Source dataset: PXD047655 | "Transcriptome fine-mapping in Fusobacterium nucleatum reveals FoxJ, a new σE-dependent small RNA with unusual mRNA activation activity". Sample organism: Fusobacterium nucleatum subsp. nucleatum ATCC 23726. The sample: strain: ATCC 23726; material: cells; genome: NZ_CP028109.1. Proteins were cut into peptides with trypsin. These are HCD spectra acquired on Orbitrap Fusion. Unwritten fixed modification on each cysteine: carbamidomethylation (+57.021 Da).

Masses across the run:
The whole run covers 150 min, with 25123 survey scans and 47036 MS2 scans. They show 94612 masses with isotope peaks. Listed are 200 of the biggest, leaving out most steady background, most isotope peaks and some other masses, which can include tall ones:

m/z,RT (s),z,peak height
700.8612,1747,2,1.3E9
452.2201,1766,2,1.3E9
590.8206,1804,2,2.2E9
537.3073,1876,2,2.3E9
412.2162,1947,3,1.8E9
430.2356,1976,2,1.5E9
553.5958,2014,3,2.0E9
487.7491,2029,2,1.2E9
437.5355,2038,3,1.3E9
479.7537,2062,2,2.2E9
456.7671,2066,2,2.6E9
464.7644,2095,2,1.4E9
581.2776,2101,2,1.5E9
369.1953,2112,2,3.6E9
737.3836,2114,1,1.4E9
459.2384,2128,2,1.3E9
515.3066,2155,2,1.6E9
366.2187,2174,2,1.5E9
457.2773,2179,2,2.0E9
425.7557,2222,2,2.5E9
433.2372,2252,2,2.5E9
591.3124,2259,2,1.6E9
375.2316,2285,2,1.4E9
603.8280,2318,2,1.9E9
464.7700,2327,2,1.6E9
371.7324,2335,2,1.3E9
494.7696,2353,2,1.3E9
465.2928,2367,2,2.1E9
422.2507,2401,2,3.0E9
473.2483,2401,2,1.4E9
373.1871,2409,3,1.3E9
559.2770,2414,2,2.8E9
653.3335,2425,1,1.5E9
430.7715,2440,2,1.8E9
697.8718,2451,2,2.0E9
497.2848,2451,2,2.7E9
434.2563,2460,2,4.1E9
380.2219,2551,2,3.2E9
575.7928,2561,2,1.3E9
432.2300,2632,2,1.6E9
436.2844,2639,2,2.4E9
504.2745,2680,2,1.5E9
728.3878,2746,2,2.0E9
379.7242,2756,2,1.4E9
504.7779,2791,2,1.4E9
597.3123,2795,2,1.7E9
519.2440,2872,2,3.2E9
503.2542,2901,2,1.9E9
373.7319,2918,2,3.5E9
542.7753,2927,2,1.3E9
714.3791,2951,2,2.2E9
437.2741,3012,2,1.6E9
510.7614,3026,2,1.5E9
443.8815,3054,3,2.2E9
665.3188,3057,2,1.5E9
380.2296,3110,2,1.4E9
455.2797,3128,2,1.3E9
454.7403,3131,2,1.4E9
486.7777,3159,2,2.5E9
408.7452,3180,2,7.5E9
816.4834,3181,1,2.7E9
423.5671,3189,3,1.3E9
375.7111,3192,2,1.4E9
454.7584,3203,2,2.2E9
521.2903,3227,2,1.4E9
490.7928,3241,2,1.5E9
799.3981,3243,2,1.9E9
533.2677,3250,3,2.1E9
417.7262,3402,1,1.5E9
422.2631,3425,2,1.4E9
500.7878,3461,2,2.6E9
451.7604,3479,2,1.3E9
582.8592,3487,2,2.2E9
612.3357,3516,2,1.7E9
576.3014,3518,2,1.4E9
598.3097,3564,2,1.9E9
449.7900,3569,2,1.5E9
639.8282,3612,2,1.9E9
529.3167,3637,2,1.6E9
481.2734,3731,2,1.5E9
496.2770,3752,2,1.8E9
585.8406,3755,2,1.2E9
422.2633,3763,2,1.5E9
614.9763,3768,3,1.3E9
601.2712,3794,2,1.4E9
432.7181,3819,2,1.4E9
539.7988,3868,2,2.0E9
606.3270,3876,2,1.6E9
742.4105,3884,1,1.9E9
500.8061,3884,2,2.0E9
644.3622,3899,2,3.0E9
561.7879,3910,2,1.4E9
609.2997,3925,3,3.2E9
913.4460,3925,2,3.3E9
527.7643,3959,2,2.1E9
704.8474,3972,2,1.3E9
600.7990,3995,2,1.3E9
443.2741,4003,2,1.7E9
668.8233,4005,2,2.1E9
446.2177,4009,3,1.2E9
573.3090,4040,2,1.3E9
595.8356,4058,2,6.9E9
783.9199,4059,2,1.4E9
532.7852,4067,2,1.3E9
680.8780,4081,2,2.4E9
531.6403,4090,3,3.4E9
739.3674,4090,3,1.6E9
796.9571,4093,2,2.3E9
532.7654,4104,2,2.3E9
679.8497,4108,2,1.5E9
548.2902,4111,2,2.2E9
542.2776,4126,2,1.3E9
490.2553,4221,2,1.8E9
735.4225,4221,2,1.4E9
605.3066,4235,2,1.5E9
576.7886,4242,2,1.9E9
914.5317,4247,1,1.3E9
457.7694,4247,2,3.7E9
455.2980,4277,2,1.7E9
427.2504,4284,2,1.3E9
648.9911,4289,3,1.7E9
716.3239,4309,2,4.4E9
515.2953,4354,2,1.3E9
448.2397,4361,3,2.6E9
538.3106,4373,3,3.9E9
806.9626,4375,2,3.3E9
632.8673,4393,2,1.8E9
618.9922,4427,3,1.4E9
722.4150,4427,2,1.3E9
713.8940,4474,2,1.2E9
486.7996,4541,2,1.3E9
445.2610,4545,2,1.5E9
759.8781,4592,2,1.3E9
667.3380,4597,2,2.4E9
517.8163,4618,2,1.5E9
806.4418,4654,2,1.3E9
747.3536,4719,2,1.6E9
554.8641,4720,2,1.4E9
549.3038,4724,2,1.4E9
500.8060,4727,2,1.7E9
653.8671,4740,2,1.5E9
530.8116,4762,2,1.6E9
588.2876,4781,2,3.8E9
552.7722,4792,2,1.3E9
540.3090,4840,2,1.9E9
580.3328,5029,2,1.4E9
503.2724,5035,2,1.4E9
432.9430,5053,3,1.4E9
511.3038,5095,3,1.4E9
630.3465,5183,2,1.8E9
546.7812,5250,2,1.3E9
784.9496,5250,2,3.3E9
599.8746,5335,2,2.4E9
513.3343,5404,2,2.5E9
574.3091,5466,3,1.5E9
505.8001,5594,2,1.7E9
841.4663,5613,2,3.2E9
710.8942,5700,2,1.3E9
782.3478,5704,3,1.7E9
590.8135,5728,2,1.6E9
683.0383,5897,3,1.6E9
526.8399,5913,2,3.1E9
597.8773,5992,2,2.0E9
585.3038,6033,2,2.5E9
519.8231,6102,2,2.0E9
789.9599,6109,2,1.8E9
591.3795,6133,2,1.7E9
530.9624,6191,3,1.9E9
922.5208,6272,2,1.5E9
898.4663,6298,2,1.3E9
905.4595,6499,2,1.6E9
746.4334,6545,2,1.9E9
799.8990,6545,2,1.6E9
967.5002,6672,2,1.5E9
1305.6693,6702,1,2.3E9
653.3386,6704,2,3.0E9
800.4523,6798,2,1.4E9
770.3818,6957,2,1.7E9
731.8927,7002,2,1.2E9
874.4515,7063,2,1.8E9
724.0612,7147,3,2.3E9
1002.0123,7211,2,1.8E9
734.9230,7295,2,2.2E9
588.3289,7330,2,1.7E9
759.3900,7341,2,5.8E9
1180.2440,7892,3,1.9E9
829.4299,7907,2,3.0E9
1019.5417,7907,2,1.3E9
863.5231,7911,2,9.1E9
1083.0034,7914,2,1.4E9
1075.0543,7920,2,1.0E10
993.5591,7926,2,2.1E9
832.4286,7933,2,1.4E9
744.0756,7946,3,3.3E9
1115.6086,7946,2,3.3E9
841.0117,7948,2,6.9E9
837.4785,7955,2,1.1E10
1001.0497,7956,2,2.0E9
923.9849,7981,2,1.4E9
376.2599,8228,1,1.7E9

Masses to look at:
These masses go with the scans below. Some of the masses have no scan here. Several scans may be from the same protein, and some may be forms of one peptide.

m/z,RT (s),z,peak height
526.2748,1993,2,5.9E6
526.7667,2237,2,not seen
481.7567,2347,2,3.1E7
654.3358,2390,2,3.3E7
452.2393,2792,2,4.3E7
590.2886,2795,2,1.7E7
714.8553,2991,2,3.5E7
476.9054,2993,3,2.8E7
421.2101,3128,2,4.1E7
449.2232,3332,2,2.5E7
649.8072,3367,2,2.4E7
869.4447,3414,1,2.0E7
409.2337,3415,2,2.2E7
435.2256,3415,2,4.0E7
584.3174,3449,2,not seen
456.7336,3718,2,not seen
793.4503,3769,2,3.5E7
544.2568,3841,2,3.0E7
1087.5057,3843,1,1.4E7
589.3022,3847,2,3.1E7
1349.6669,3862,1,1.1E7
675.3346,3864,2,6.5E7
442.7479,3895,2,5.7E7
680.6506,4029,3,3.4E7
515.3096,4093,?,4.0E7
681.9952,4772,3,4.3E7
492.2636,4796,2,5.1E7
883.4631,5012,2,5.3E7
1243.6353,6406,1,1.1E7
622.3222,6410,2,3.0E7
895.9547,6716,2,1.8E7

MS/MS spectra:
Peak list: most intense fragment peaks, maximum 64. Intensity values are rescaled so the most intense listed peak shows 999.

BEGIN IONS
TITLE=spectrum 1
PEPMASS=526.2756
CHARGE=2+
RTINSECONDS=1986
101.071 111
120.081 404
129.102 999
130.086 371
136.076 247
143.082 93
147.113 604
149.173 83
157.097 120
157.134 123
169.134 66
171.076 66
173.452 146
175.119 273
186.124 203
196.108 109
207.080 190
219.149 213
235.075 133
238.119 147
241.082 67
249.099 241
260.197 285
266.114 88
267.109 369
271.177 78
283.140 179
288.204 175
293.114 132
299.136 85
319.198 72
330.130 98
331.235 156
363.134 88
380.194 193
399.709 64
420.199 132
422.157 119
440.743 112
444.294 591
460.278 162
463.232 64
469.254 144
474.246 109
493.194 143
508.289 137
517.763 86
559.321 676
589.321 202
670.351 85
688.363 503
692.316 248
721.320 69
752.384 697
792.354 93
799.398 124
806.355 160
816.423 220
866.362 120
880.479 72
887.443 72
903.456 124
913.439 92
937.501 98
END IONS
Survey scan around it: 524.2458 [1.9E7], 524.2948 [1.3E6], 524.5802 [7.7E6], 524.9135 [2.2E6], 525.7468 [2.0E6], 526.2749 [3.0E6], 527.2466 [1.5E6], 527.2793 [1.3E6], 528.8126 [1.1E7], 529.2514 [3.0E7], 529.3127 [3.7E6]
Hits:
  NGKYEEALK - 99%
From: Tetratricopeptide repeat protein (HMPREF0397_1026, D5RCU1)
Peak labels: y1 (147.113) | y2 (260.197) | y3 (331.235) | y4 (460.278) | y5 (589.321) | y6 (752.384) | y7 (880.479) | y7 2+ (440.743) | y8 (937.501) | y8 2+ (469.254) | b4 (463.232) | b6 (721.320) | b7 (792.354) | y1-H2O (129.102) | y1-NH3 (130.086) | b3-NH3 (283.140) | precursor-NH3 2+ (517.763) | internal EEA (330.130) | internal YEE (422.157) | internal YEEA (493.194) | imm(Y) (136.076)

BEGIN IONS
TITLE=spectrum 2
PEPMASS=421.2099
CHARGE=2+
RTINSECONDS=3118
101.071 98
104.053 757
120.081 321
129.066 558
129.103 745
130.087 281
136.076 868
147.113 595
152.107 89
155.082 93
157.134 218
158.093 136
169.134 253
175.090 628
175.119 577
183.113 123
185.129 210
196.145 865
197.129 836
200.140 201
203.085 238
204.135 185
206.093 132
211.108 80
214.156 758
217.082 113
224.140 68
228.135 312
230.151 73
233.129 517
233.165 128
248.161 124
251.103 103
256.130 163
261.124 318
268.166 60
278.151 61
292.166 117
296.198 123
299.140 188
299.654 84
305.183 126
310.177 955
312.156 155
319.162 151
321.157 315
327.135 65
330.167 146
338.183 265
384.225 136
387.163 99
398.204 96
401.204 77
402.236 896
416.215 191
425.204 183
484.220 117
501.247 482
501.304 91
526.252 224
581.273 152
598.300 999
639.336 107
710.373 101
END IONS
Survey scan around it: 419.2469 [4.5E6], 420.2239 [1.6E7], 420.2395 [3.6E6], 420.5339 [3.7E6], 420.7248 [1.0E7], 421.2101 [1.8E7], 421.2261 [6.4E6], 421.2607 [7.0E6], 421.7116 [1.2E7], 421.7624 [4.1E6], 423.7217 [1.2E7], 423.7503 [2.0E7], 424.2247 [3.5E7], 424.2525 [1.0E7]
Hits:
  MALTDYK - 99%
From: Tetratricopeptide repeat protein (HMPREF0397_1026, D5RCU1)
Peak labels: y1 (147.113) | y2 (310.177) | y3 (425.204) | y4 (526.252) | y5 (639.336) | y6 (710.373) | b2 (203.085) | y1-H2O (129.103) | y1-NH3 (130.087) | y2-H2O (292.166) | a2 (175.090) | internal LTD-H2O (312.156) | internal LTD (330.167) | internal ALTD (401.204) | imm(M) (104.053) | imm(Y) (136.076)

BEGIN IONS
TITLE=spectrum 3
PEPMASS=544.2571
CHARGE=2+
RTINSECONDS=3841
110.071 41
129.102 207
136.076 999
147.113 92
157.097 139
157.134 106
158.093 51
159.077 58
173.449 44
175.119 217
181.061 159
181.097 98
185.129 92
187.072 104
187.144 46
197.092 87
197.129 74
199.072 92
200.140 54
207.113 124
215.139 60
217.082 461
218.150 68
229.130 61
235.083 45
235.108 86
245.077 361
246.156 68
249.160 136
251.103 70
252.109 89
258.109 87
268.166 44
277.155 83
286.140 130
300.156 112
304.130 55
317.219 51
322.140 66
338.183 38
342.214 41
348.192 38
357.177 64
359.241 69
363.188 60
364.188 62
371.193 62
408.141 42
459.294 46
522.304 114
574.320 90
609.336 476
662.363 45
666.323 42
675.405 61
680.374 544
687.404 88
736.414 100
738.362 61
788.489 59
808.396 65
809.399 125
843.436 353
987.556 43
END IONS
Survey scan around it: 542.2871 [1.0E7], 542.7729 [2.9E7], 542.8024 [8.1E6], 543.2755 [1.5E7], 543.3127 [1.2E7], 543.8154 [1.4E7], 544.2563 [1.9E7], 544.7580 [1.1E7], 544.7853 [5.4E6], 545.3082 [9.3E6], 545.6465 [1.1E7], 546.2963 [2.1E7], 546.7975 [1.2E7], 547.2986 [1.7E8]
Hits:
  DEYASYLAR - 99%
From: Tetratricopeptide repeat protein (HMPREF0397_1026, D5RCU1)
Peak labels: y1 (175.119) | y2 (246.156) | y3 (359.241) | y4 (522.304) | y5 (609.336) | y6 (680.374) | y7 (843.436) | b2 (245.077) | b3 (408.141) | y1-NH3 (158.093) | y2-NH3 (229.130) | y3-NH3 (342.214) | y6-H2O (662.363) | a2 (217.082) | internal LA-CO (157.134) | internal AS (159.077) | internal LA (185.129) | internal YA-CO (207.113) | internal YA (235.108) | internal YL-CO (249.160) | internal SY (251.103) | internal YL (277.155) | internal YAS-H2O (304.130) | internal YAS (322.140) | internal YLA (348.192) | internal SYL (364.188) | imm(Y) (136.076)
Probably co-isolated: VGEIIDAAVAK [z=2] - y1 (147.113) | b2 (157.097) | y2 (218.150) | b3 (286.140) | y3 (317.219) | y5 (459.294) | y6 (574.320) | y7 (687.404)

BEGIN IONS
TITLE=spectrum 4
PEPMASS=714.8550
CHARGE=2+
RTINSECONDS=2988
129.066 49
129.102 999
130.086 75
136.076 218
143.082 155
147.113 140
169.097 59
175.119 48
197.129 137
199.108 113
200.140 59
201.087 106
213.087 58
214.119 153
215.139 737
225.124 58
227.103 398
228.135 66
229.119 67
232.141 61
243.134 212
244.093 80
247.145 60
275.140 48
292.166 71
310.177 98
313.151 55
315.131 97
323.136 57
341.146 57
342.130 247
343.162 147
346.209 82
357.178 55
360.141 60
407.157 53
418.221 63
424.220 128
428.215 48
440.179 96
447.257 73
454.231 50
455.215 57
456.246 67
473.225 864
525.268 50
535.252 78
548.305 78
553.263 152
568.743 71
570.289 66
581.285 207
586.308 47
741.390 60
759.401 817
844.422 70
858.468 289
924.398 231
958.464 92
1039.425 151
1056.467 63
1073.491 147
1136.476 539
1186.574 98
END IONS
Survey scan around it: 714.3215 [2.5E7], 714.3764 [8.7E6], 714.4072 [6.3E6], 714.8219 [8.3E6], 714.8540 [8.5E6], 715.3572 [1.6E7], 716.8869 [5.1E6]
Hits:
  EIIDNKYENYK - 99%
From: Tetratricopeptide repeat protein (HMPREF0397_1026, D5RCU1)
Peak labels: y1 (147.113) | y2 (310.177) | y3 (424.220) | y4 (553.263) | y6 (844.422) | y7 (958.464) | y8 (1073.491) | y9 (1186.574) | b2 (243.134) | y1-H2O (129.102) | y1-NH3 (130.086) | y4-H2O (535.252) | y8-NH3 (1056.467) | b2-H2O (225.124) | a2 (215.139) | internal IDN (343.162) | internal YEN (407.157) | internal IIDN (456.246) | imm(Y) (136.076)
Probably co-isolated: YKPDNNDYWGR [z=2] - y1 (175.119) | y2 (232.141) | b2 (292.166) | y3 (418.221) | y4 (581.285) | y7 (924.398) | y8 (1039.425) | y9 (1136.476)

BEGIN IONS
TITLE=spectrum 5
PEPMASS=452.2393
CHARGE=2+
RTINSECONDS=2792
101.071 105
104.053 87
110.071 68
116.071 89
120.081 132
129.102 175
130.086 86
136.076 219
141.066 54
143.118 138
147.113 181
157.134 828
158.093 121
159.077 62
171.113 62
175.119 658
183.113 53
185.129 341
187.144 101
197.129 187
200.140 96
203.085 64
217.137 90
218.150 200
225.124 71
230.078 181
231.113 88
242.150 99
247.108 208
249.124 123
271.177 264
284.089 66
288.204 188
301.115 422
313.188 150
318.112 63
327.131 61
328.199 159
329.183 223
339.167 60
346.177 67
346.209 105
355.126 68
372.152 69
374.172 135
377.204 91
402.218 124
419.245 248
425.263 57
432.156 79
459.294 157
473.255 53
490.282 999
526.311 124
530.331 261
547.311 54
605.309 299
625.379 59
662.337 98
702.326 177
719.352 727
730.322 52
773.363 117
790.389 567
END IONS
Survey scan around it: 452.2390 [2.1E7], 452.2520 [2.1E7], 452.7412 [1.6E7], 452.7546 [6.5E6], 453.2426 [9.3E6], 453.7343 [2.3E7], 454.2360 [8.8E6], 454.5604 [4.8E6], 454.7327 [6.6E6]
Hits:
  LANDAMLR - 99%
From: Tetratricopeptide repeat protein (HMPREF0397_1026, D5RCU1)
Peak labels: y1 (175.119) | y2 (288.204) | y3 (419.245) | y4 (490.282) | y5 (605.309) | y6 (719.352) | y7 (790.389) | b2 (185.129) | y1-NH3 (158.093) | y3-NH3 (402.218) | y4-NH3 (473.255) | y6-NH3 (702.326) | y7-NH3 (773.363) | a2 (157.134) | a3 (271.177) | internal AM (203.085) | internal ND (230.078) | internal AND (301.115) | internal DAM (318.112) | internal ANDA (372.152) | internal NDAM (432.156) | imm(M) (104.053)

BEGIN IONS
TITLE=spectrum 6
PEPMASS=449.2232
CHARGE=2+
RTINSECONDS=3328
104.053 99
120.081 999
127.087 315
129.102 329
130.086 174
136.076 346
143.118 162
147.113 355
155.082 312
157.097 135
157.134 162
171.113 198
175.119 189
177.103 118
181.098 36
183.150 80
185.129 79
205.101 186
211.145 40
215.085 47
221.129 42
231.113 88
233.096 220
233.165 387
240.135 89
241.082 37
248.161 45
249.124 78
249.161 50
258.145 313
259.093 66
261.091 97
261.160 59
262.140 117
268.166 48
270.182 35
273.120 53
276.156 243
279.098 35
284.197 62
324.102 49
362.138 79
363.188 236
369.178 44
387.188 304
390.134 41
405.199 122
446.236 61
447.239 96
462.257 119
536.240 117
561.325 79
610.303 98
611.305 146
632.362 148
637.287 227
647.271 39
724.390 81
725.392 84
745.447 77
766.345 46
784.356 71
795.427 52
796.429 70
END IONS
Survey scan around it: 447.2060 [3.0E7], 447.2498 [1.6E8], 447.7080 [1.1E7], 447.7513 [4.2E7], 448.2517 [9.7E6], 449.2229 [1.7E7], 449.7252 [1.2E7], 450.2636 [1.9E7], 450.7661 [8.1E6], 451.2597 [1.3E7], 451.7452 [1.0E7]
Hits:
  LFTMEEK - 99%
From: Tetratricopeptide repeat protein (HMPREF0397_1026, D5RCU1)
Peak labels: y1 (147.113) | y2 (276.156) | y3 (405.199) | y4 (536.240) | y5 (637.287) | y6 (784.356) | b2 (261.160) | y1-H2O (129.102) | y1-NH3 (130.086) | y2-H2O (258.145) | y3-H2O (387.188) | y6-H2O (766.345) | a2 (233.165) | internal TME (362.138) | internal MEE (390.134) | imm(M) (104.053) | imm(F) (120.081)

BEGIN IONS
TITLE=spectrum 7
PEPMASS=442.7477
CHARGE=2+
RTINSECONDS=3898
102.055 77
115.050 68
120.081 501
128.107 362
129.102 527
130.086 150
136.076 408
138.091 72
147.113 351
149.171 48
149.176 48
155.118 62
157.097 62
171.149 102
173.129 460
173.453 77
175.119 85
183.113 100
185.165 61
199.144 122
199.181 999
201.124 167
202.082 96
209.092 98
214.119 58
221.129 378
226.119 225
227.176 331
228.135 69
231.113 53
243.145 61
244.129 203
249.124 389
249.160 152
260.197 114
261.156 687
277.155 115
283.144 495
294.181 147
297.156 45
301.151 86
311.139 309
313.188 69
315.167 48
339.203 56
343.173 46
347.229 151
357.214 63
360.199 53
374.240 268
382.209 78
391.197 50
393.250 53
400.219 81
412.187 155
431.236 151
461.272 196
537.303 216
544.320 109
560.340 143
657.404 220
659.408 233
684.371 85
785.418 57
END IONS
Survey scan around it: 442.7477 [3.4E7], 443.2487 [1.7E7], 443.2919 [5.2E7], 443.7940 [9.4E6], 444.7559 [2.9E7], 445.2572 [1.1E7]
Hits:
  VTFYLNK - 99%
From: Tetratricopeptide repeat protein (HMPREF0397_1026, D5RCU1)
Peak labels: y1 (147.113) | y2 (261.156) | y3 (374.240) | y4 (537.303) | y5 (684.371) | y6 (785.418) | b2 (201.124) | y1-H2O (129.102) | y1-NH3 (130.086) | y2-H2O (243.145) | y2-NH3 (244.129) | y3-NH3 (357.214) | b2-H2O (183.113) | a2 (173.129) | internal YLN (391.197) | internal TFY (412.187) | imm(F) (120.081) | imm(Y) (136.076)
Probably co-isolated: IILIAGGAR [z=2] - y1 (175.119) | b2 (227.176) | y4 (360.199) | y5 (431.236) | y6 (544.320) | y7 (657.404)

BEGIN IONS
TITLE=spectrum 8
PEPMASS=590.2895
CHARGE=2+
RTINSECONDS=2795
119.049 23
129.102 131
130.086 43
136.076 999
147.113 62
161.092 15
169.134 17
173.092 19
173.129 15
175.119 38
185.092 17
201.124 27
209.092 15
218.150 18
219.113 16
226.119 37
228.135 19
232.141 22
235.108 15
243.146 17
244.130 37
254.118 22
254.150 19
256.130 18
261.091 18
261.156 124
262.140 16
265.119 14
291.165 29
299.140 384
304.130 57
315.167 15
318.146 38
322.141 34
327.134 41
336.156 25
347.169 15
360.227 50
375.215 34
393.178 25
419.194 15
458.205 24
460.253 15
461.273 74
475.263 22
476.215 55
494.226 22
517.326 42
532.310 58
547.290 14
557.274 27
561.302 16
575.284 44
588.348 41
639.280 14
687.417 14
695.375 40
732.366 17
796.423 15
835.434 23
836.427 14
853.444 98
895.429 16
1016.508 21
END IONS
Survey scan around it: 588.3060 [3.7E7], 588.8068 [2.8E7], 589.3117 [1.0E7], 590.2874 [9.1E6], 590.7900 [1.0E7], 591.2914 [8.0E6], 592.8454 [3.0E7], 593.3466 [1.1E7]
Hits:
  YYGTYATVNK - 99%
From: Tetratricopeptide repeat protein (HMPREF0397_1026, D5RCU1)
Peak labels: y1 (147.113) | y2 (261.156) | y3 (360.227) | y4 (461.273) | y5 (532.310) | y6 (695.375) | y7 (796.423) | y8 (853.444) | y9 (1016.508) | b2 (327.134) | y1-H2O (129.102) | y1-NH3 (130.086) | y2-H2O (243.146) | y2-NH3 (244.130) | y8-H2O (835.434) | a2 (299.140) | internal AT (173.092) | internal TV-CO (173.129) | internal TV (201.124) | internal YA (235.108) | internal TY (265.119) | internal YGT-H2O (304.130) | internal TVN (315.167) | internal TYA-H2O (318.146) | internal YGT (322.141) | internal TYA (336.156) | internal GTYA (393.178) | imm(Y) (136.076)

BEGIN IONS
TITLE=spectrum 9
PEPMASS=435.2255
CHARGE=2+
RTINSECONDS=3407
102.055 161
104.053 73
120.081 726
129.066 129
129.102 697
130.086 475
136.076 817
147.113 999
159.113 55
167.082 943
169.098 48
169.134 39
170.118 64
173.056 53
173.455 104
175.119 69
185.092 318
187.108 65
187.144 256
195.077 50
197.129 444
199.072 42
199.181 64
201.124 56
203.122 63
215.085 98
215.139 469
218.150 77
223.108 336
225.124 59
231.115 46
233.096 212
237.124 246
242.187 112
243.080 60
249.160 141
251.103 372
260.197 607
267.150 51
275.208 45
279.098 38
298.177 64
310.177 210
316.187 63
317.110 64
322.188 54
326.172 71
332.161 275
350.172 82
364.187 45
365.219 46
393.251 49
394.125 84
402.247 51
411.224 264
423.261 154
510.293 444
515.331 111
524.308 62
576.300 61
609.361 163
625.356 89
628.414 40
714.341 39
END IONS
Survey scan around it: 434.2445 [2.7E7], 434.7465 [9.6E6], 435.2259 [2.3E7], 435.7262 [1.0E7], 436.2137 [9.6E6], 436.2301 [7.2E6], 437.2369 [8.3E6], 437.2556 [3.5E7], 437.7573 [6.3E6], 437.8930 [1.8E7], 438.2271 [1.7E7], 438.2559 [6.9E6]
Hits:
  EMVSYLK - 99%
From: Tetratricopeptide repeat protein (HMPREF0397_1026, D5RCU1)
Peak labels: y1 (147.113) | y2 (260.197) | y3 (423.261) | y4 (510.293) | y5 (609.361) | y1-H2O (129.102) | y1-NH3 (130.086) | y2-H2O (242.187) | b2-H2O (243.080) | a1 (102.055) | a2 (233.096) | a3 (332.161) | internal VSY (350.172) | internal SYL (364.187) | imm(M) (104.053) | imm(Y) (136.076)

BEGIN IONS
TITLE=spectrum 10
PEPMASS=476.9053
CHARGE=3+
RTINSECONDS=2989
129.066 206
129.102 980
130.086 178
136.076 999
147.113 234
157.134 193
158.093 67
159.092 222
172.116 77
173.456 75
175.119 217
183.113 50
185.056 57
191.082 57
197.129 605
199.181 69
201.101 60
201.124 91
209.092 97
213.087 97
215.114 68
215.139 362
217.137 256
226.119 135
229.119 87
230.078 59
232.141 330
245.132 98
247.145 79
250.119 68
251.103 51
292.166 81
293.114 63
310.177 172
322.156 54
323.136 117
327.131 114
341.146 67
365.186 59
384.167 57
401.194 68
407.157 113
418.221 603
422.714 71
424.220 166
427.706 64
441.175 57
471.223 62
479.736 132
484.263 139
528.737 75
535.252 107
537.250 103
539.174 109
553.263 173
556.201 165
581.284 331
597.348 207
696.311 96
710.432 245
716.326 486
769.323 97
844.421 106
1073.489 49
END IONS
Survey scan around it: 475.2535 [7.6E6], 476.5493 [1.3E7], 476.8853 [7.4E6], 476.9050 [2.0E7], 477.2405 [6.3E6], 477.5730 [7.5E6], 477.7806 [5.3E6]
Same neutral mass as scan 4, in a different charge state and at about the same time. Recurring here: that scan's y1, y2, y3, y4, y6 and y8.
Hits:
  EIIDNKYENYK - 99%
From: Tetratricopeptide repeat protein (HMPREF0397_1026, D5RCU1)
Peak labels: y1 (147.113) | y2 (310.177) | y3 (424.220) | y4 (553.263) | y5 (716.326) | y6 (844.421) | y6 2+ (422.714) | y7 2+ (479.736) | y8 (1073.489) | y8 2+ (537.250) | y1-H2O (129.102) | y1-NH3 (130.086) | y2-H2O (292.166) | y4-H2O (535.252) | y8-NH3 2+ (528.737) | a2 (215.139) | internal YEN (407.157) | imm(Y) (136.076)

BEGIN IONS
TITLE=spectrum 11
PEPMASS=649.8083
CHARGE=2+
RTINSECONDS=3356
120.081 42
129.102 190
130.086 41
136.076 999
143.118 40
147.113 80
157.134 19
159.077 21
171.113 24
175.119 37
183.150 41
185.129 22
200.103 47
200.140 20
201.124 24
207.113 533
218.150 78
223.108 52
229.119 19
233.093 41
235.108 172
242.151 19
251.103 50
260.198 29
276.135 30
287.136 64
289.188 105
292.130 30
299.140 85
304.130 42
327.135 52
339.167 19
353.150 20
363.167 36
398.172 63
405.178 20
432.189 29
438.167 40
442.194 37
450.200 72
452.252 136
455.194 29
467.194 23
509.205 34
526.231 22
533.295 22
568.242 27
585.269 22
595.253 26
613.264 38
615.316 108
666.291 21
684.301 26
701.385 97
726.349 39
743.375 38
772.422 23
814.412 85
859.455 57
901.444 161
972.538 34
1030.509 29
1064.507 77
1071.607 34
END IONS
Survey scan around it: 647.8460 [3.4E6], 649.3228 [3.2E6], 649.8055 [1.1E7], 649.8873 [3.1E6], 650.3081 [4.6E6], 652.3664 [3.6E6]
Hits:
  AYYSAQYYAAK - 99%
From: Tetratricopeptide repeat protein (HMPREF0397_1026, D5RCU1)
Peak labels: y1 (147.113) | y2 (218.150) | y3 (289.188) | y4 (452.252) | y5 (615.316) | y6 (743.375) | y7 (814.412) | y8 (901.444) | y9 (1064.507) | b2 (235.108) | b3 (398.172) | b6 (684.301) | y1-H2O (129.102) | y1-NH3 (130.086) | y2-H2O (200.140) | y2-NH3 (201.124) | y6-NH3 (726.349) | b4-H2O (467.194) | b6-H2O (666.291) | a2 (207.113) | internal SA (159.077) | internal AQ (200.103) | internal YS-CO (223.108) | internal YS-H2O (233.093) | internal YS (251.103) | internal SAQ (287.136) | internal QY (292.130) | internal YY-CO (299.140) | internal YY (327.135) | internal AQY (363.167) | internal YSAQ (450.200) | internal QYY (455.194) | internal AQYY (526.231) | imm(Y) (136.076)

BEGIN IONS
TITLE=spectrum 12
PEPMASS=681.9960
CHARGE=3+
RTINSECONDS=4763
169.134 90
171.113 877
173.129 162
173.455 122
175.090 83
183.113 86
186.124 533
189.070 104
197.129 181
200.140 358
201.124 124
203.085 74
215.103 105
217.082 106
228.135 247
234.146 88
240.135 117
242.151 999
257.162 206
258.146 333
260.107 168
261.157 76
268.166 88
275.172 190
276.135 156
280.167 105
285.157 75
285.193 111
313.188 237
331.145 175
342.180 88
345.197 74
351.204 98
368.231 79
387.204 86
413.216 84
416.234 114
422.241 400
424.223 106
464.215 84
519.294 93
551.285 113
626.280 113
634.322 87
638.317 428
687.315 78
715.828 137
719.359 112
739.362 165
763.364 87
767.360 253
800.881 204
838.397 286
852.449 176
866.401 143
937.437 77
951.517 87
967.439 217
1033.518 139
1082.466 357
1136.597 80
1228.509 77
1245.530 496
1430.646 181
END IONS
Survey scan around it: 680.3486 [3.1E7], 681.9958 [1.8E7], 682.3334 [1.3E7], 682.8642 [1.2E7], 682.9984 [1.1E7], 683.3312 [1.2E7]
Hits:
  GIAAMGLGKYDEAESEFQK - 99%
From: Tetratricopeptide repeat protein (HMPREF0397_1026, D5RCU1)
Peak labels: y2 (275.172) | y3 (422.241) | y4 (551.285) | y5 (638.317) | y6 (767.360) | y7 (838.397) | y8 (967.439) | y9 (1082.466) | y10 (1245.530) | y11 2+ (687.315) | y12 (1430.646) | y12 2+ (715.828) | y14 2+ (800.881) | y15 2+ (866.401) | y17 2+ (937.437) | b2 (171.113) | b3 (242.151) | b4 (313.188) | y2-H2O (257.162) | y2-NH3 (258.146) | y10-NH3 (1228.509) | y13-H2O 2+ (763.364) | a4 (285.193) | internal AM-CO (175.090) | internal GK (186.124) | internal MG (189.070) | internal AM (203.085) | internal ES (217.082) | internal GLG (228.135) | internal AMG (260.107) | internal FQ (276.135) | internal AAMG (331.145) | internal GKYD (464.215)

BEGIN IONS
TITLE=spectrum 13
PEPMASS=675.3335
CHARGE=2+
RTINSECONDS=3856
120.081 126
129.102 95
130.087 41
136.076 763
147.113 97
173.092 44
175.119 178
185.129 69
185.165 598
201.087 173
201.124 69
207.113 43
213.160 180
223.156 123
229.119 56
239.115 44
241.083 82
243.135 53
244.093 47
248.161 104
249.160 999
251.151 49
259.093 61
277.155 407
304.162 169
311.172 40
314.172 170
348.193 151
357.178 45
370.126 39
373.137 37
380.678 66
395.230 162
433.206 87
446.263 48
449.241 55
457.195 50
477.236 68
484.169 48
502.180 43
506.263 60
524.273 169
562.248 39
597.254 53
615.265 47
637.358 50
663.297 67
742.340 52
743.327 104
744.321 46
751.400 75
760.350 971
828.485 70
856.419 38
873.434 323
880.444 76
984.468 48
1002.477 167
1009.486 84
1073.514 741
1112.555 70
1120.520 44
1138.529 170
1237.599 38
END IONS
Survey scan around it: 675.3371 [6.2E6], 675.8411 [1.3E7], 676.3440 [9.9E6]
Hits:
  YIAELPTEEER - 99%
From: Tetratricopeptide repeat protein (HMPREF0397_1026, D5RCU1)
Peak labels: y1 (175.119) | y2 (304.162) | y3 (433.206) | y4 (562.248) | y5 (663.297) | y6 (760.350) | y6 2+ (380.678) | y7 (873.434) | y8 (1002.477) | y9 (1073.514) | b2 (277.155) | b3 (348.193) | b4 (477.236) | y6-H2O (742.340) | y6-NH3 (743.327) | y8-H2O (984.468) | a2 (249.160) | a4 (449.241) | internal AE-CO (173.092) | internal IA (185.129) | internal AE (201.087) | internal EE-H2O (241.083) | internal EL (243.135) | internal EE (259.093) | internal IAE (314.172) | internal PTEE (457.195) | imm(Y) (136.076)
Probably co-isolated: IVEEENIEFTK [z=2] - y1 (147.113) | b2 (213.160) | y2 (248.161) | y3 (395.230) | y4 (524.273) | y5 (637.358) | y6 (751.400) | y7 (880.444) | y8 (1009.486) | y9 (1138.529) | y10 (1237.599)

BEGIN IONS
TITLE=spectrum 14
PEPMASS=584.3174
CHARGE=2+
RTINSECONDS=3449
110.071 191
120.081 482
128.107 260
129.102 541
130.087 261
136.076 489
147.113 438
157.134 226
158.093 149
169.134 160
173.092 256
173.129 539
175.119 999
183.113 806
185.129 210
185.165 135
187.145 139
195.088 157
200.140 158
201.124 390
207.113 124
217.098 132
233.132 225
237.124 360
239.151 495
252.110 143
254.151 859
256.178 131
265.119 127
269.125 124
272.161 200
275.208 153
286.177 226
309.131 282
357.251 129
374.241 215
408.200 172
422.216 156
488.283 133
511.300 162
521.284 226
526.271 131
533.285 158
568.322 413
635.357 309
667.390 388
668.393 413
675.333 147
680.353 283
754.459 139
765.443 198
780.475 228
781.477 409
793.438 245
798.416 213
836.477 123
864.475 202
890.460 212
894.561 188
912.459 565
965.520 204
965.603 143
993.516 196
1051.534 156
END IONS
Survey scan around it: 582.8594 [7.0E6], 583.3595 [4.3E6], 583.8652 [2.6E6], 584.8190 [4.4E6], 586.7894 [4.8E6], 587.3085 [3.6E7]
Hits:
  VRNYFLAER - 99%
From: Tetratricopeptide repeat protein (HMPREF0397_1026, D5RCU1)
Peak labels: y1 (175.119) | y4 (488.283) | y5 (635.357) | y6 (798.416) | y7 (912.459) | b2 (256.178) | b4 (533.285) | b5 (680.353) | b6 (793.438) | b7 (864.475) | b8 (993.516) | y1-NH3 (158.093) | y8-NH3 (1051.534) | y8-NH3 2+ (526.271) | b2-NH3 (239.151) | a6 (765.443) | a7 (836.477) | a8 (965.520) | imm(F) (120.081) | imm(Y) (136.076)
Probably co-isolated: VTALLVGHNIK [z=2] - y1 (147.113) | b2 (201.124) | b3 (272.161) | y3 (374.241) | y4 (511.300) | y5 (568.322) | y6 (667.390) | y7 (780.475)

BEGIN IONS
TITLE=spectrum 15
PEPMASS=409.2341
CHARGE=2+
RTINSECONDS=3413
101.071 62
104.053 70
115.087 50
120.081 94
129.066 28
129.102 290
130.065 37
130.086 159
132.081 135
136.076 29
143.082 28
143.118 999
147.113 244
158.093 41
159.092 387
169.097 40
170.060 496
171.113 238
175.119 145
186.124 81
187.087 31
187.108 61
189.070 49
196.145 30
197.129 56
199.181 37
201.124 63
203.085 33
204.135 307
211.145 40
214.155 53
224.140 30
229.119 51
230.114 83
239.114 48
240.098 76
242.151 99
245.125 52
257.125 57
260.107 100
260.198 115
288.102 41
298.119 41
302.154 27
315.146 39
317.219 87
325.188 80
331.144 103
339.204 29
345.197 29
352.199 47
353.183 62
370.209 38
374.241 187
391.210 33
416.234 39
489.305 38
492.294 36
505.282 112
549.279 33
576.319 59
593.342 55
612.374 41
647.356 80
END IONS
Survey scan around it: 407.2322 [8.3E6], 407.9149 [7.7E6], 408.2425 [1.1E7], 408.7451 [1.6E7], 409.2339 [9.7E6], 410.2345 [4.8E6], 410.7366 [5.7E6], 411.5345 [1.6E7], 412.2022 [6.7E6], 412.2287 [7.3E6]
Relative to scan 12, this peptide measures about 1226.51 Da lighter. Recurring here: scan 12's b2 and b3. Shifted by that mass: scan 12's y12 to 204.135 (y2 here).
Hits:
  GIAAMGLGK - 99%
From: Tetratricopeptide repeat protein (HMPREF0397_1026, D5RCU1)
Peak labels: y1 (147.113) | y2 (204.135) | y3 (317.219) | y4 (374.241) | y5 (505.282) | y6 (576.319) | y7 (647.356) | b2 (171.113) | b3 (242.151) | y1-H2O (129.102) | y1-NH3 (130.086) | y2-H2O (186.124) | y2-NH3 (187.108) | b3-H2O (224.140) | a2 (143.118) | a3 (214.155) | internal AA-CO (115.087) | internal AA (143.082) | internal MG (189.070) | internal AM (203.085) | internal AMG (260.107) | internal MGL (302.154) | internal AAMG (331.144) | imm(M) (104.053)

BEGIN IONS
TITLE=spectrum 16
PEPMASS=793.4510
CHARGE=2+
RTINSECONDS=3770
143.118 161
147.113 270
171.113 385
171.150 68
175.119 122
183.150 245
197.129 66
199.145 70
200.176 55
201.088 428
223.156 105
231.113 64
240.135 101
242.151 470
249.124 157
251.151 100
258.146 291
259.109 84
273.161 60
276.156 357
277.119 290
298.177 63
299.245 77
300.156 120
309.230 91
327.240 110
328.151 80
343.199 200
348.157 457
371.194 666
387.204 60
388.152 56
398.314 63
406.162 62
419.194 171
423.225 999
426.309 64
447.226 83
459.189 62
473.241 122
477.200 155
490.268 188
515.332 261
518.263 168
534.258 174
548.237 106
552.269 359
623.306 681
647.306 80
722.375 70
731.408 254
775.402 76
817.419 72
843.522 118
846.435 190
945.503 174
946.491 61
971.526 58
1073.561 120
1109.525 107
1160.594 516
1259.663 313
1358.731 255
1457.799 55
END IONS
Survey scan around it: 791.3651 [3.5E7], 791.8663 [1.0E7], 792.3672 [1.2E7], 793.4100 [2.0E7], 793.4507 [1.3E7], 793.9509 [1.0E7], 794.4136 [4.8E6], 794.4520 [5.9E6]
Hits:
  KVVVSQVDTDNIIR - 99%
From: Tetratricopeptide repeat protein (HMPREF0397_1026, D5RCU1)
Peak labels: y1 (175.119) | y4 (515.332) | y6 (731.408) | y7 (846.435) | y8 (945.503) | y9 (1073.561) | y10 (1160.594) | y11 (1259.663) | y12 (1358.731) | y13 (1457.799) | b3 (327.240) | b4 (426.309) | b3-H2O (309.230) | a2 (200.176) | a3 (299.245) | a4 (398.314)

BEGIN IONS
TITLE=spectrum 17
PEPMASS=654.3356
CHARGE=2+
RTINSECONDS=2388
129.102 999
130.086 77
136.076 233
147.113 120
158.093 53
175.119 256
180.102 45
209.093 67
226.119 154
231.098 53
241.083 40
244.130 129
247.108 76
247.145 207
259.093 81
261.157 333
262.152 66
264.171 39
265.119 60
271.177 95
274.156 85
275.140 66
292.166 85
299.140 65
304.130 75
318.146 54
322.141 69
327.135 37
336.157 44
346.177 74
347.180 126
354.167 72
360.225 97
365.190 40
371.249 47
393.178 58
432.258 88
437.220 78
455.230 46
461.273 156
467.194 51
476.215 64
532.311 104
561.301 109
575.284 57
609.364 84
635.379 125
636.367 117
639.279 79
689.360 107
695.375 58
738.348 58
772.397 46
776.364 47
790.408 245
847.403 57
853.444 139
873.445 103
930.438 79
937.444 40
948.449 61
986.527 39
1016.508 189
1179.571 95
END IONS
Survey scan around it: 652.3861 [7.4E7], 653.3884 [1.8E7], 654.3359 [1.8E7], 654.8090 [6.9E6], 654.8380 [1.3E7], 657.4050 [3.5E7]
Against scan 8, this peptide measures about 128.09 Da heavier. Shared peaks include scan 8's y1, y2, y3, y4, y5, y6, y8 and y9. Shifted by that mass: that scan's b2 to 455.230 (b3 here).
Hits:
  KYYGTYATVNK - 99%
From: Tetratricopeptide repeat protein (HMPREF0397_1026, D5RCU1)
Peak labels: y1 (147.113) | y2 (261.157) | y3 (360.225) | y4 (461.273) | y5 (532.311) | y6 (695.375) | y8 (853.444) | y9 (1016.508) | y10 (1179.571) | b2 (292.166) | b3 (455.230) | b6 (776.364) | b7 (847.403) | b8 (948.449) | y1-H2O (129.102) | y1-NH3 (130.086) | y2-NH3 (244.130) | b2-H2O (274.156) | b2-NH3 (275.140) | b3-H2O (437.220) | b8-H2O (930.438) | a2 (264.171) | internal YGT-H2O (304.130) | internal TYA-H2O (318.146) | internal YGT (322.141) | internal TYA (336.157) | internal GTYA (393.178) | imm(Y) (136.076)

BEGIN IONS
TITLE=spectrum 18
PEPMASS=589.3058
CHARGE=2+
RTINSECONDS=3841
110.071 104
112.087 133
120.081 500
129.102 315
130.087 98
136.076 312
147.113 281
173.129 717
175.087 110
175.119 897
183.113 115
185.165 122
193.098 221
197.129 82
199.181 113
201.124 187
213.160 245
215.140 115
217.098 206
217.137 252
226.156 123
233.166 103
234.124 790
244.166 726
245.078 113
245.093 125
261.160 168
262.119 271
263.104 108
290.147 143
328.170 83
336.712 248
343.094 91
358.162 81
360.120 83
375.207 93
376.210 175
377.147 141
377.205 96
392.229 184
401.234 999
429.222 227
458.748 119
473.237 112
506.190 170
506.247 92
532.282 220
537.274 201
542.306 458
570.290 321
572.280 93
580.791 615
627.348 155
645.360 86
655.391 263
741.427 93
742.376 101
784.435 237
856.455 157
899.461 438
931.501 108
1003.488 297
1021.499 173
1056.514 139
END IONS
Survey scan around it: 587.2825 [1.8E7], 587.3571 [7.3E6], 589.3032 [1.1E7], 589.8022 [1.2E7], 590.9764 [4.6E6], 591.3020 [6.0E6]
Hits:
  NFDEIIRDR - 90%
From: Tetratricopeptide repeat protein (HMPREF0397_1026, D5RCU1)
Peak labels: y1 (175.119) | y2 (290.147) | y5 2+ (336.712) | y6 2+ (401.234) | y7 2+ (458.748) | y8 2+ (532.282) | b2 (262.119) | b3 (377.147) | b4 (506.190) | b8 (1003.488) | y3-NH3 (429.222) | y4-NH3 (542.306) | y5-NH3 (655.391) | y6-NH3 (784.435) | y6-H2O 2+ (392.229) | y7-NH3 (899.461) | b2-NH3 (245.093) | b3-NH3 (360.120) | a2 (234.124) | precursor-NH3 2+ (580.791) | internal DE (245.078) | internal FD (263.104) | internal DEI (358.162) | imm(R-NH3) (112.087) | imm(F) (120.081)

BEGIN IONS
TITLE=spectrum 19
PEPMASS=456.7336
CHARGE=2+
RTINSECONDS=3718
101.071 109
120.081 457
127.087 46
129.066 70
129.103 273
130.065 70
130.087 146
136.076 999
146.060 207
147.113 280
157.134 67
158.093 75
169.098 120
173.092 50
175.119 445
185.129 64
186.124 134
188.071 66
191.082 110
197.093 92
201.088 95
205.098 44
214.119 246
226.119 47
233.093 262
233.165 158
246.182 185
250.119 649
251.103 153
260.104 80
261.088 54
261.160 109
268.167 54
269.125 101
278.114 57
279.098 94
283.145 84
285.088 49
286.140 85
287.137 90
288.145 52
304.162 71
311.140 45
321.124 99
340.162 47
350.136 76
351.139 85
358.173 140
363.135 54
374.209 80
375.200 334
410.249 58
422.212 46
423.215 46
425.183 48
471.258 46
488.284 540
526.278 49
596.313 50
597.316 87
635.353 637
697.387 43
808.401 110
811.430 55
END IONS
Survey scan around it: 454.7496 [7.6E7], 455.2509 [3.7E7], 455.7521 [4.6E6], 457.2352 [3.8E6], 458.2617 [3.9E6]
Relative to scan 14, this peptide measures about 255.17 Da lighter. Shared peaks include scan 14's y1, y4 and y5. Shifted by that mass: scan 14's b4 to 278.114 (b2 here), b5 to 425.183 (b3 here).
Hits:
  NYFLAER - 99%
From: Tetratricopeptide repeat protein (HMPREF0397_1026, D5RCU1)
Peak labels: y1 (175.119) | y2 (304.162) | y3 (375.200) | y4 (488.284) | y5 (635.353) | b2 (278.114) | b3 (425.183) | y1-NH3 (158.093) | y2-NH3 (287.137) | y3-NH3 (358.173) | y4-NH3 (471.258) | b2-H2O (260.104) | b2-NH3 (261.088) | a2 (250.119) | internal LA-CO (157.134) | internal AE-CO (173.092) | internal LA (185.129) | internal AE (201.088) | internal FL-CO (233.165) | internal FL (261.160) | internal YF-CO (283.145) | internal YF (311.140) | imm(F) (120.081) | imm(Y) (136.076)

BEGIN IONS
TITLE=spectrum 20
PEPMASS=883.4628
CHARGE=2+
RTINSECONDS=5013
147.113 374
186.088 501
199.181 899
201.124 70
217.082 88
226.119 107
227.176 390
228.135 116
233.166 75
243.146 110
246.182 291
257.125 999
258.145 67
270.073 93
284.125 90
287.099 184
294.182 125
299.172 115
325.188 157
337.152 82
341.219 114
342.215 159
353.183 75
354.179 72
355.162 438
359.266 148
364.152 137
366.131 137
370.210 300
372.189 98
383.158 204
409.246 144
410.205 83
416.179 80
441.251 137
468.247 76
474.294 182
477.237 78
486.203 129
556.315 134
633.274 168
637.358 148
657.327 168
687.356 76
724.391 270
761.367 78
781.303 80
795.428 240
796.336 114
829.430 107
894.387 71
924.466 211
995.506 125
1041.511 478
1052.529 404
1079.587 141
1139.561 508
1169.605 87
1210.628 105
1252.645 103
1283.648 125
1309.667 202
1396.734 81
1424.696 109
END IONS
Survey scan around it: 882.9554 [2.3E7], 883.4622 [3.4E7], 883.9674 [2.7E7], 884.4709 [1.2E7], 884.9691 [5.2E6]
Hits:
  ANALLNKPDAAMFYVK - 90%
From: Tetratricopeptide repeat protein (HMPREF0397_1026, D5RCU1)
Peak labels: y1 (147.113) | y2 (246.182) | y3 (409.246) | y4 (556.315) | y5 (687.356) | y7 (829.430) | y9 (1041.511) | y10 (1169.605) | y11 (1283.648) | y12 (1396.734) | b2 (186.088) | b3 (257.125) | b4 (370.210) | b11 (1079.587) | b12 (1210.628) | b4-NH3 (353.183) | a4 (342.215) | internal PDA (284.125) | internal NAL (299.172) | internal LLN (341.219) | internal PDAA (355.162) | internal FYV (410.205) | internal PDAAM (486.203) | internal PDAAMF (633.274)

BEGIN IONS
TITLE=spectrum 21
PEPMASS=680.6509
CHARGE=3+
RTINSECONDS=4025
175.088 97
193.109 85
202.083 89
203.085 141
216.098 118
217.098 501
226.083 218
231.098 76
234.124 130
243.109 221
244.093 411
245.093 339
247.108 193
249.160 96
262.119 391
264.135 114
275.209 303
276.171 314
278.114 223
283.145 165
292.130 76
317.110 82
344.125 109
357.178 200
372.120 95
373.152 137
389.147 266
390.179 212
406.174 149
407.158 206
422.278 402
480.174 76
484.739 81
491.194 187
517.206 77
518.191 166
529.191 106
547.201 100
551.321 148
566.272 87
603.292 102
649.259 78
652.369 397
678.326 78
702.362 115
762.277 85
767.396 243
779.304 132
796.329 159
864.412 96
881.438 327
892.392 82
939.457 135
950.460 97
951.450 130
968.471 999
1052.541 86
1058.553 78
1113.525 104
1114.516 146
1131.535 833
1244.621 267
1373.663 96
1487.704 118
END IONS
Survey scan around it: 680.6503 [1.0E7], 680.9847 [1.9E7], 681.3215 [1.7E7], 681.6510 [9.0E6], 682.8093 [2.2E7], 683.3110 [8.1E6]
Hits:
  FNQYNELYSNDTEFKK - 99%
From: Tetratricopeptide repeat protein (HMPREF0397_1026, D5RCU1)
Peak labels: y2 (275.209) | y3 (422.278) | y4 (551.321) | y5 (652.369) | y6 (767.396) | y7 (881.438) | y8 (968.471) | y8 2+ (484.739) | y9 (1131.535) | y9 2+ (566.272) | y10 (1244.621) | y11 (1373.663) | y12 (1487.704) | b2 (262.119) | b3 (390.179) | b6 (796.329) | y7-NH3 (864.412) | y8-H2O (950.460) | y8-NH3 (951.450) | y9-H2O (1113.525) | y9-NH3 (1114.516) | y11-H2O 2+ (678.326) | b2-NH3 (245.093) | b3-NH3 (373.152) | b6-NH3 (779.304) | b7-NH3 (892.392) | a2 (234.124) | internal SN (202.083) | internal NE-CO (216.098) | internal NE-H2O (226.083) | internal TE (231.098) | internal NQ (243.109) | internal NE (244.093) | internal QY-CO (264.135) | internal FK (276.171) | internal YN (278.114) | internal QY (292.130) | internal SND (317.110) | internal NEL (357.178) | internal YNE-H2O (389.147) | internal NQY (406.174) | internal YNE (407.158) | internal YSND (480.174)

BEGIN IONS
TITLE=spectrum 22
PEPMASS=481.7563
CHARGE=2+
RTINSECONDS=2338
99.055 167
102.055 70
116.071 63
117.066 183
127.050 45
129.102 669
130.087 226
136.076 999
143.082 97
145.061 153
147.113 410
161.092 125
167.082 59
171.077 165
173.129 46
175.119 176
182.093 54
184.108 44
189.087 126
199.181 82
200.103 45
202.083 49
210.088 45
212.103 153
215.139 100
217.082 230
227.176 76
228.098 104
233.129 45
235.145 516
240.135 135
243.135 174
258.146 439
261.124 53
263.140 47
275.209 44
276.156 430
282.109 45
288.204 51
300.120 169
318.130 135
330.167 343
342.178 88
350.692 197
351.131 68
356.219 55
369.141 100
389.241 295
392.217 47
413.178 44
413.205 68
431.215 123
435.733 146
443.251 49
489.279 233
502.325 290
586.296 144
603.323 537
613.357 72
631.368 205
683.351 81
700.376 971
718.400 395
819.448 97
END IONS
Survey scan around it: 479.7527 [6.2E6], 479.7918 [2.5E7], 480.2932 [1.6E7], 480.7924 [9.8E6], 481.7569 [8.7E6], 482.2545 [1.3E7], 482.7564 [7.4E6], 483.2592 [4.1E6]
Hits:
  VYPNSNLR - 99%
From: Tetratricopeptide repeat protein (HMPREF0397_1026, D5RCU1)
Peak labels: y1 (175.119) | y2 (288.204) | y4 (489.279) | y5 (603.323) | y6 (700.376) | y6 2+ (350.692) | b2 (263.140) | y5-NH3 (586.296) | y6-NH3 (683.351) | b3-H2O (342.178) | a2 (235.145) | internal PNSN (413.178) | imm(Y) (136.076)

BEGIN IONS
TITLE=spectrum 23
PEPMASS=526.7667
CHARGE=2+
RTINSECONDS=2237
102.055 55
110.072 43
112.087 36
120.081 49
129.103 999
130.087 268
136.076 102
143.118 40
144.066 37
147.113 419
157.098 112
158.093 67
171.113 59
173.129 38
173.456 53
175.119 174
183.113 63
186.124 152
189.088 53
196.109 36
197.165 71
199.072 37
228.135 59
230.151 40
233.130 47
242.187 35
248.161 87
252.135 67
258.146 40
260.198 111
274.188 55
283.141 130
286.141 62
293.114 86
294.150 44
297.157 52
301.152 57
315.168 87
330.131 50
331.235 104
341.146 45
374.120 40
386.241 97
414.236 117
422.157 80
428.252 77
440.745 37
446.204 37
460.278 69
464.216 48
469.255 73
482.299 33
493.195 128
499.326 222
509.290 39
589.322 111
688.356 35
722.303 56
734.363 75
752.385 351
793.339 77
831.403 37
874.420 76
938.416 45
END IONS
Relative to scan 1, this peptide measures about 0.98 Da heavier. Recurring here: that scan's y1, y2, y3, y4, y5, y6, y7 2+ and y8 2+. Shifted by that mass: that scan's b4 to 464.216, b6 to 722.303, b7 to 793.339.
Hits:
  N(deam)GKYEEALK - 99%
From: Tetratricopeptide repeat protein (HMPREF0397_1026, D5RCU1)
Peak labels: y1 (147.113) | y2 (260.198) | y3 (331.235) | y4 (460.278) | y5 (589.322) | y6 (752.385) | y7 2+ (440.745) | y8 2+ (469.255) | b3 (301.152) | b4 (464.216) | b6 (722.303) | b7 (793.339) | y1-H2O (129.103) | y1-NH3 (130.087) | y2-H2O (242.187) | b3-H2O (283.141) | b4-H2O (446.204) | internal EEA (330.131) | internal YEE (422.157) | internal YEEA (493.195) | imm(E) (102.055) | imm(Y) (136.076)

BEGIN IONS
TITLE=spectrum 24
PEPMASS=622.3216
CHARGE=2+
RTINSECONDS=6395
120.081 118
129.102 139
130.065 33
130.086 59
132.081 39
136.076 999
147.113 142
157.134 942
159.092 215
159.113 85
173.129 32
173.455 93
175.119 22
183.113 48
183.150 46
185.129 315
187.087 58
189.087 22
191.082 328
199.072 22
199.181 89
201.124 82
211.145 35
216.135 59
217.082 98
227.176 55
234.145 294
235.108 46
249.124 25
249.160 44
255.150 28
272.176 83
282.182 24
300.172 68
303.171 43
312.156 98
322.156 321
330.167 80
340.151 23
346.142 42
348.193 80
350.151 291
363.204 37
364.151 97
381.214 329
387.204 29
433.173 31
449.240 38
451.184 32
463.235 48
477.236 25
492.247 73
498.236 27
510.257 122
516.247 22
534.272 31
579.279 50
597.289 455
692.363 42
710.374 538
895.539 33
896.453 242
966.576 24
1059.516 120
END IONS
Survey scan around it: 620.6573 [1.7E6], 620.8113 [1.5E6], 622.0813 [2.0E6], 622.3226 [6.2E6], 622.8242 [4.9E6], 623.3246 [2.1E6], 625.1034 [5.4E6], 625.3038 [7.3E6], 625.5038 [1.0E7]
Hits:
  AIYWLSEFSK - 99%
From: Tetratricopeptide repeat protein (HMPREF0397_1026, D5RCU1)
Peak labels: y1 (147.113) | y2 (234.145) | y3 (381.214) | y4 (510.257) | y5 (597.289) | y6 (710.374) | y7 (896.453) | y8 (1059.516) | b2 (185.129) | b3 (348.193) | b4 (534.272) | y1-H2O (129.102) | y1-NH3 (130.086) | y2-H2O (216.135) | y3-H2O (363.204) | y4-H2O (492.247) | y5-H2O (579.279) | y6-H2O (692.363) | a2 (157.134) | internal LS-CO (173.129) | internal LS-H2O (183.113) | internal SE-CO (189.087) | internal SE-H2O (199.072) | internal LS (201.124) | internal SE (217.082) | internal FS (235.108) | internal WL-CO (272.176) | internal WL (300.172) | internal LSE-H2O (312.156) | internal YW-CO (322.156) | internal LSE (330.167) | internal SEF-H2O (346.142) | internal YW (350.151) | internal SEF (364.151) | internal WLS (387.204) | internal SEFS (451.184) | internal IYW (463.235) | internal LSEF (477.236) | internal WLSE (516.247) | imm(F) (120.081) | imm(Y) (136.076) | imm(W) (159.092)

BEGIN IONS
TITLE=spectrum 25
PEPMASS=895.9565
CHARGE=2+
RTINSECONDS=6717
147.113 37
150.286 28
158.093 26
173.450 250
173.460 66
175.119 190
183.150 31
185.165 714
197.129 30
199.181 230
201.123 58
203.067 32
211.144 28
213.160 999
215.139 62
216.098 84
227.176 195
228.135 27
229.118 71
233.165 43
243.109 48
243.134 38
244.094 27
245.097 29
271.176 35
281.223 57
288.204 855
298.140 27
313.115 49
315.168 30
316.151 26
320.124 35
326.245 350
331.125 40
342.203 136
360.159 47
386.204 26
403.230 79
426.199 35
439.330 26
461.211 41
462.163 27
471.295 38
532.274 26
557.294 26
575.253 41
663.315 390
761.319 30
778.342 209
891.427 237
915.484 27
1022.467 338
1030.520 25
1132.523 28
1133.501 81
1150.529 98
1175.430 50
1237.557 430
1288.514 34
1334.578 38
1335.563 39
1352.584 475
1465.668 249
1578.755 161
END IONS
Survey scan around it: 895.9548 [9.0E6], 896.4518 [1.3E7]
Hits:
  VILLDSQMLDMEDLR - 99%
From: Tetratricopeptide repeat protein (HMPREF0397_1026, D5RCU1)
Peak labels: y1 (175.119) | y2 (288.204) | y3 (403.230) | y4 (532.274) | y5 (663.315) | y6 (778.342) | y7 (891.427) | y8 (1022.467) | y9 (1150.529) | y10 (1237.557) | y11 (1352.584) | y12 (1465.668) | y13 (1578.755) | b2 (213.160) | b3 (326.245) | b4 (439.330) | y1-NH3 (158.093) | y2-NH3 (271.176) | y3-NH3 (386.204) | y6-NH3 (761.319) | y9-H2O (1132.523) | y9-NH3 (1133.501) | y11-H2O (1334.578) | y11-NH3 (1335.563) | a2 (185.165) | internal IL-CO (199.181) | internal LD-CO (201.123) | internal DS (203.067) | internal SQ (216.098) | internal IL (227.176) | internal LD (229.118) | internal LDS-H2O (298.140) | internal DSQ-H2O (313.115) | internal LDS (316.151) | internal DSQ (331.125) | internal LLD (342.203) | internal MLD (360.159) | internal DSQM (462.163)

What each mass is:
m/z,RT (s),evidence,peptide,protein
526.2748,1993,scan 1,NGKYEEALK,Tetratricopeptide repeat protein (D5RCU1)
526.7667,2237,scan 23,N(deam)GKYEEALK,Tetratricopeptide repeat protein (D5RCU1)
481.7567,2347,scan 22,VYPNSNLR,Tetratricopeptide repeat protein (D5RCU1)
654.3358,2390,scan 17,KYYGTYATVNK,Tetratricopeptide repeat protein (D5RCU1)
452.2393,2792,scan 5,LANDAMLR,Tetratricopeptide repeat protein (D5RCU1)
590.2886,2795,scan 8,YYGTYATVNK,Tetratricopeptide repeat protein (D5RCU1)
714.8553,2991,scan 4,EIIDNKYENYK,Tetratricopeptide repeat protein (D5RCU1)
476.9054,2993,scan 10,EIIDNKYENYK,Tetratricopeptide repeat protein (D5RCU1)
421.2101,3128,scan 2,MALTDYK,Tetratricopeptide repeat protein (D5RCU1)
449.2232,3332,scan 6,LFTMEEK,Tetratricopeptide repeat protein (D5RCU1)
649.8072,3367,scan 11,AYYSAQYYAAK,Tetratricopeptide repeat protein (D5RCU1)
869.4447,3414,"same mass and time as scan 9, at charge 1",EMVSYLK,Tetratricopeptide repeat protein (D5RCU1)
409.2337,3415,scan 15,GIAAMGLGK,Tetratricopeptide repeat protein (D5RCU1)
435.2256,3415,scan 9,EMVSYLK,Tetratricopeptide repeat protein (D5RCU1)
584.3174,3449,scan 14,VRNYFLAER,Tetratricopeptide repeat protein (D5RCU1)
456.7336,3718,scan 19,NYFLAER,Tetratricopeptide repeat protein (D5RCU1)
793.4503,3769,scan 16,KVVVSQVDTDNIIR,Tetratricopeptide repeat protein (D5RCU1)
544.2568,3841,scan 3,DEYASYLAR,Tetratricopeptide repeat protein (D5RCU1)
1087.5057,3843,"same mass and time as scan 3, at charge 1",DEYASYLAR,Tetratricopeptide repeat protein (D5RCU1)
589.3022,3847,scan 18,NFDEIIRDR,Tetratricopeptide repeat protein (D5RCU1)
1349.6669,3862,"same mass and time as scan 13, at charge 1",YIAELPTEEER,Tetratricopeptide repeat protein (D5RCU1)
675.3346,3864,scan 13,YIAELPTEEER,Tetratricopeptide repeat protein (D5RCU1)
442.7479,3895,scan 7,VTFYLNK,Tetratricopeptide repeat protein (D5RCU1)
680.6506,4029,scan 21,FNQYNELYSNDTEFKK,Tetratricopeptide repeat protein (D5RCU1)
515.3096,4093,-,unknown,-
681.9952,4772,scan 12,GIAAMGLGKYDEAESEFQK,Tetratricopeptide repeat protein (D5RCU1)
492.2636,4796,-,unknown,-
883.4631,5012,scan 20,ANALLNKPDAAMFYVK,Tetratricopeptide repeat protein (D5RCU1)
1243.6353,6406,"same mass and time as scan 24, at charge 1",AIYWLSEFSK,Tetratricopeptide repeat protein (D5RCU1)
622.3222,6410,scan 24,AIYWLSEFSK,Tetratricopeptide repeat protein (D5RCU1)
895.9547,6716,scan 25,VILLDSQMLDMEDLR,Tetratricopeptide repeat protein (D5RCU1)

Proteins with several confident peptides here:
- Scans 1, 2, 3, 4, 5, 6, 7, 8, 9, 10, 11, 12, 13, 14, 15, 16, 17, 18, 19, 20, 21, 22, 23, 24 and 25: 23 peptides of Tetratricopeptide repeat protein (HMPREF0397_1026, D5RCU1). These scans cover residues 83-89, 94-118, 152-162, 181-190, 198-204, 254-260, 313-321, 348-356, 361-374, 409-423, 426-441, 511-529, 547-555, 680-687, 747-768, 809-819, 841-847 and 856-863 of its 936 residues.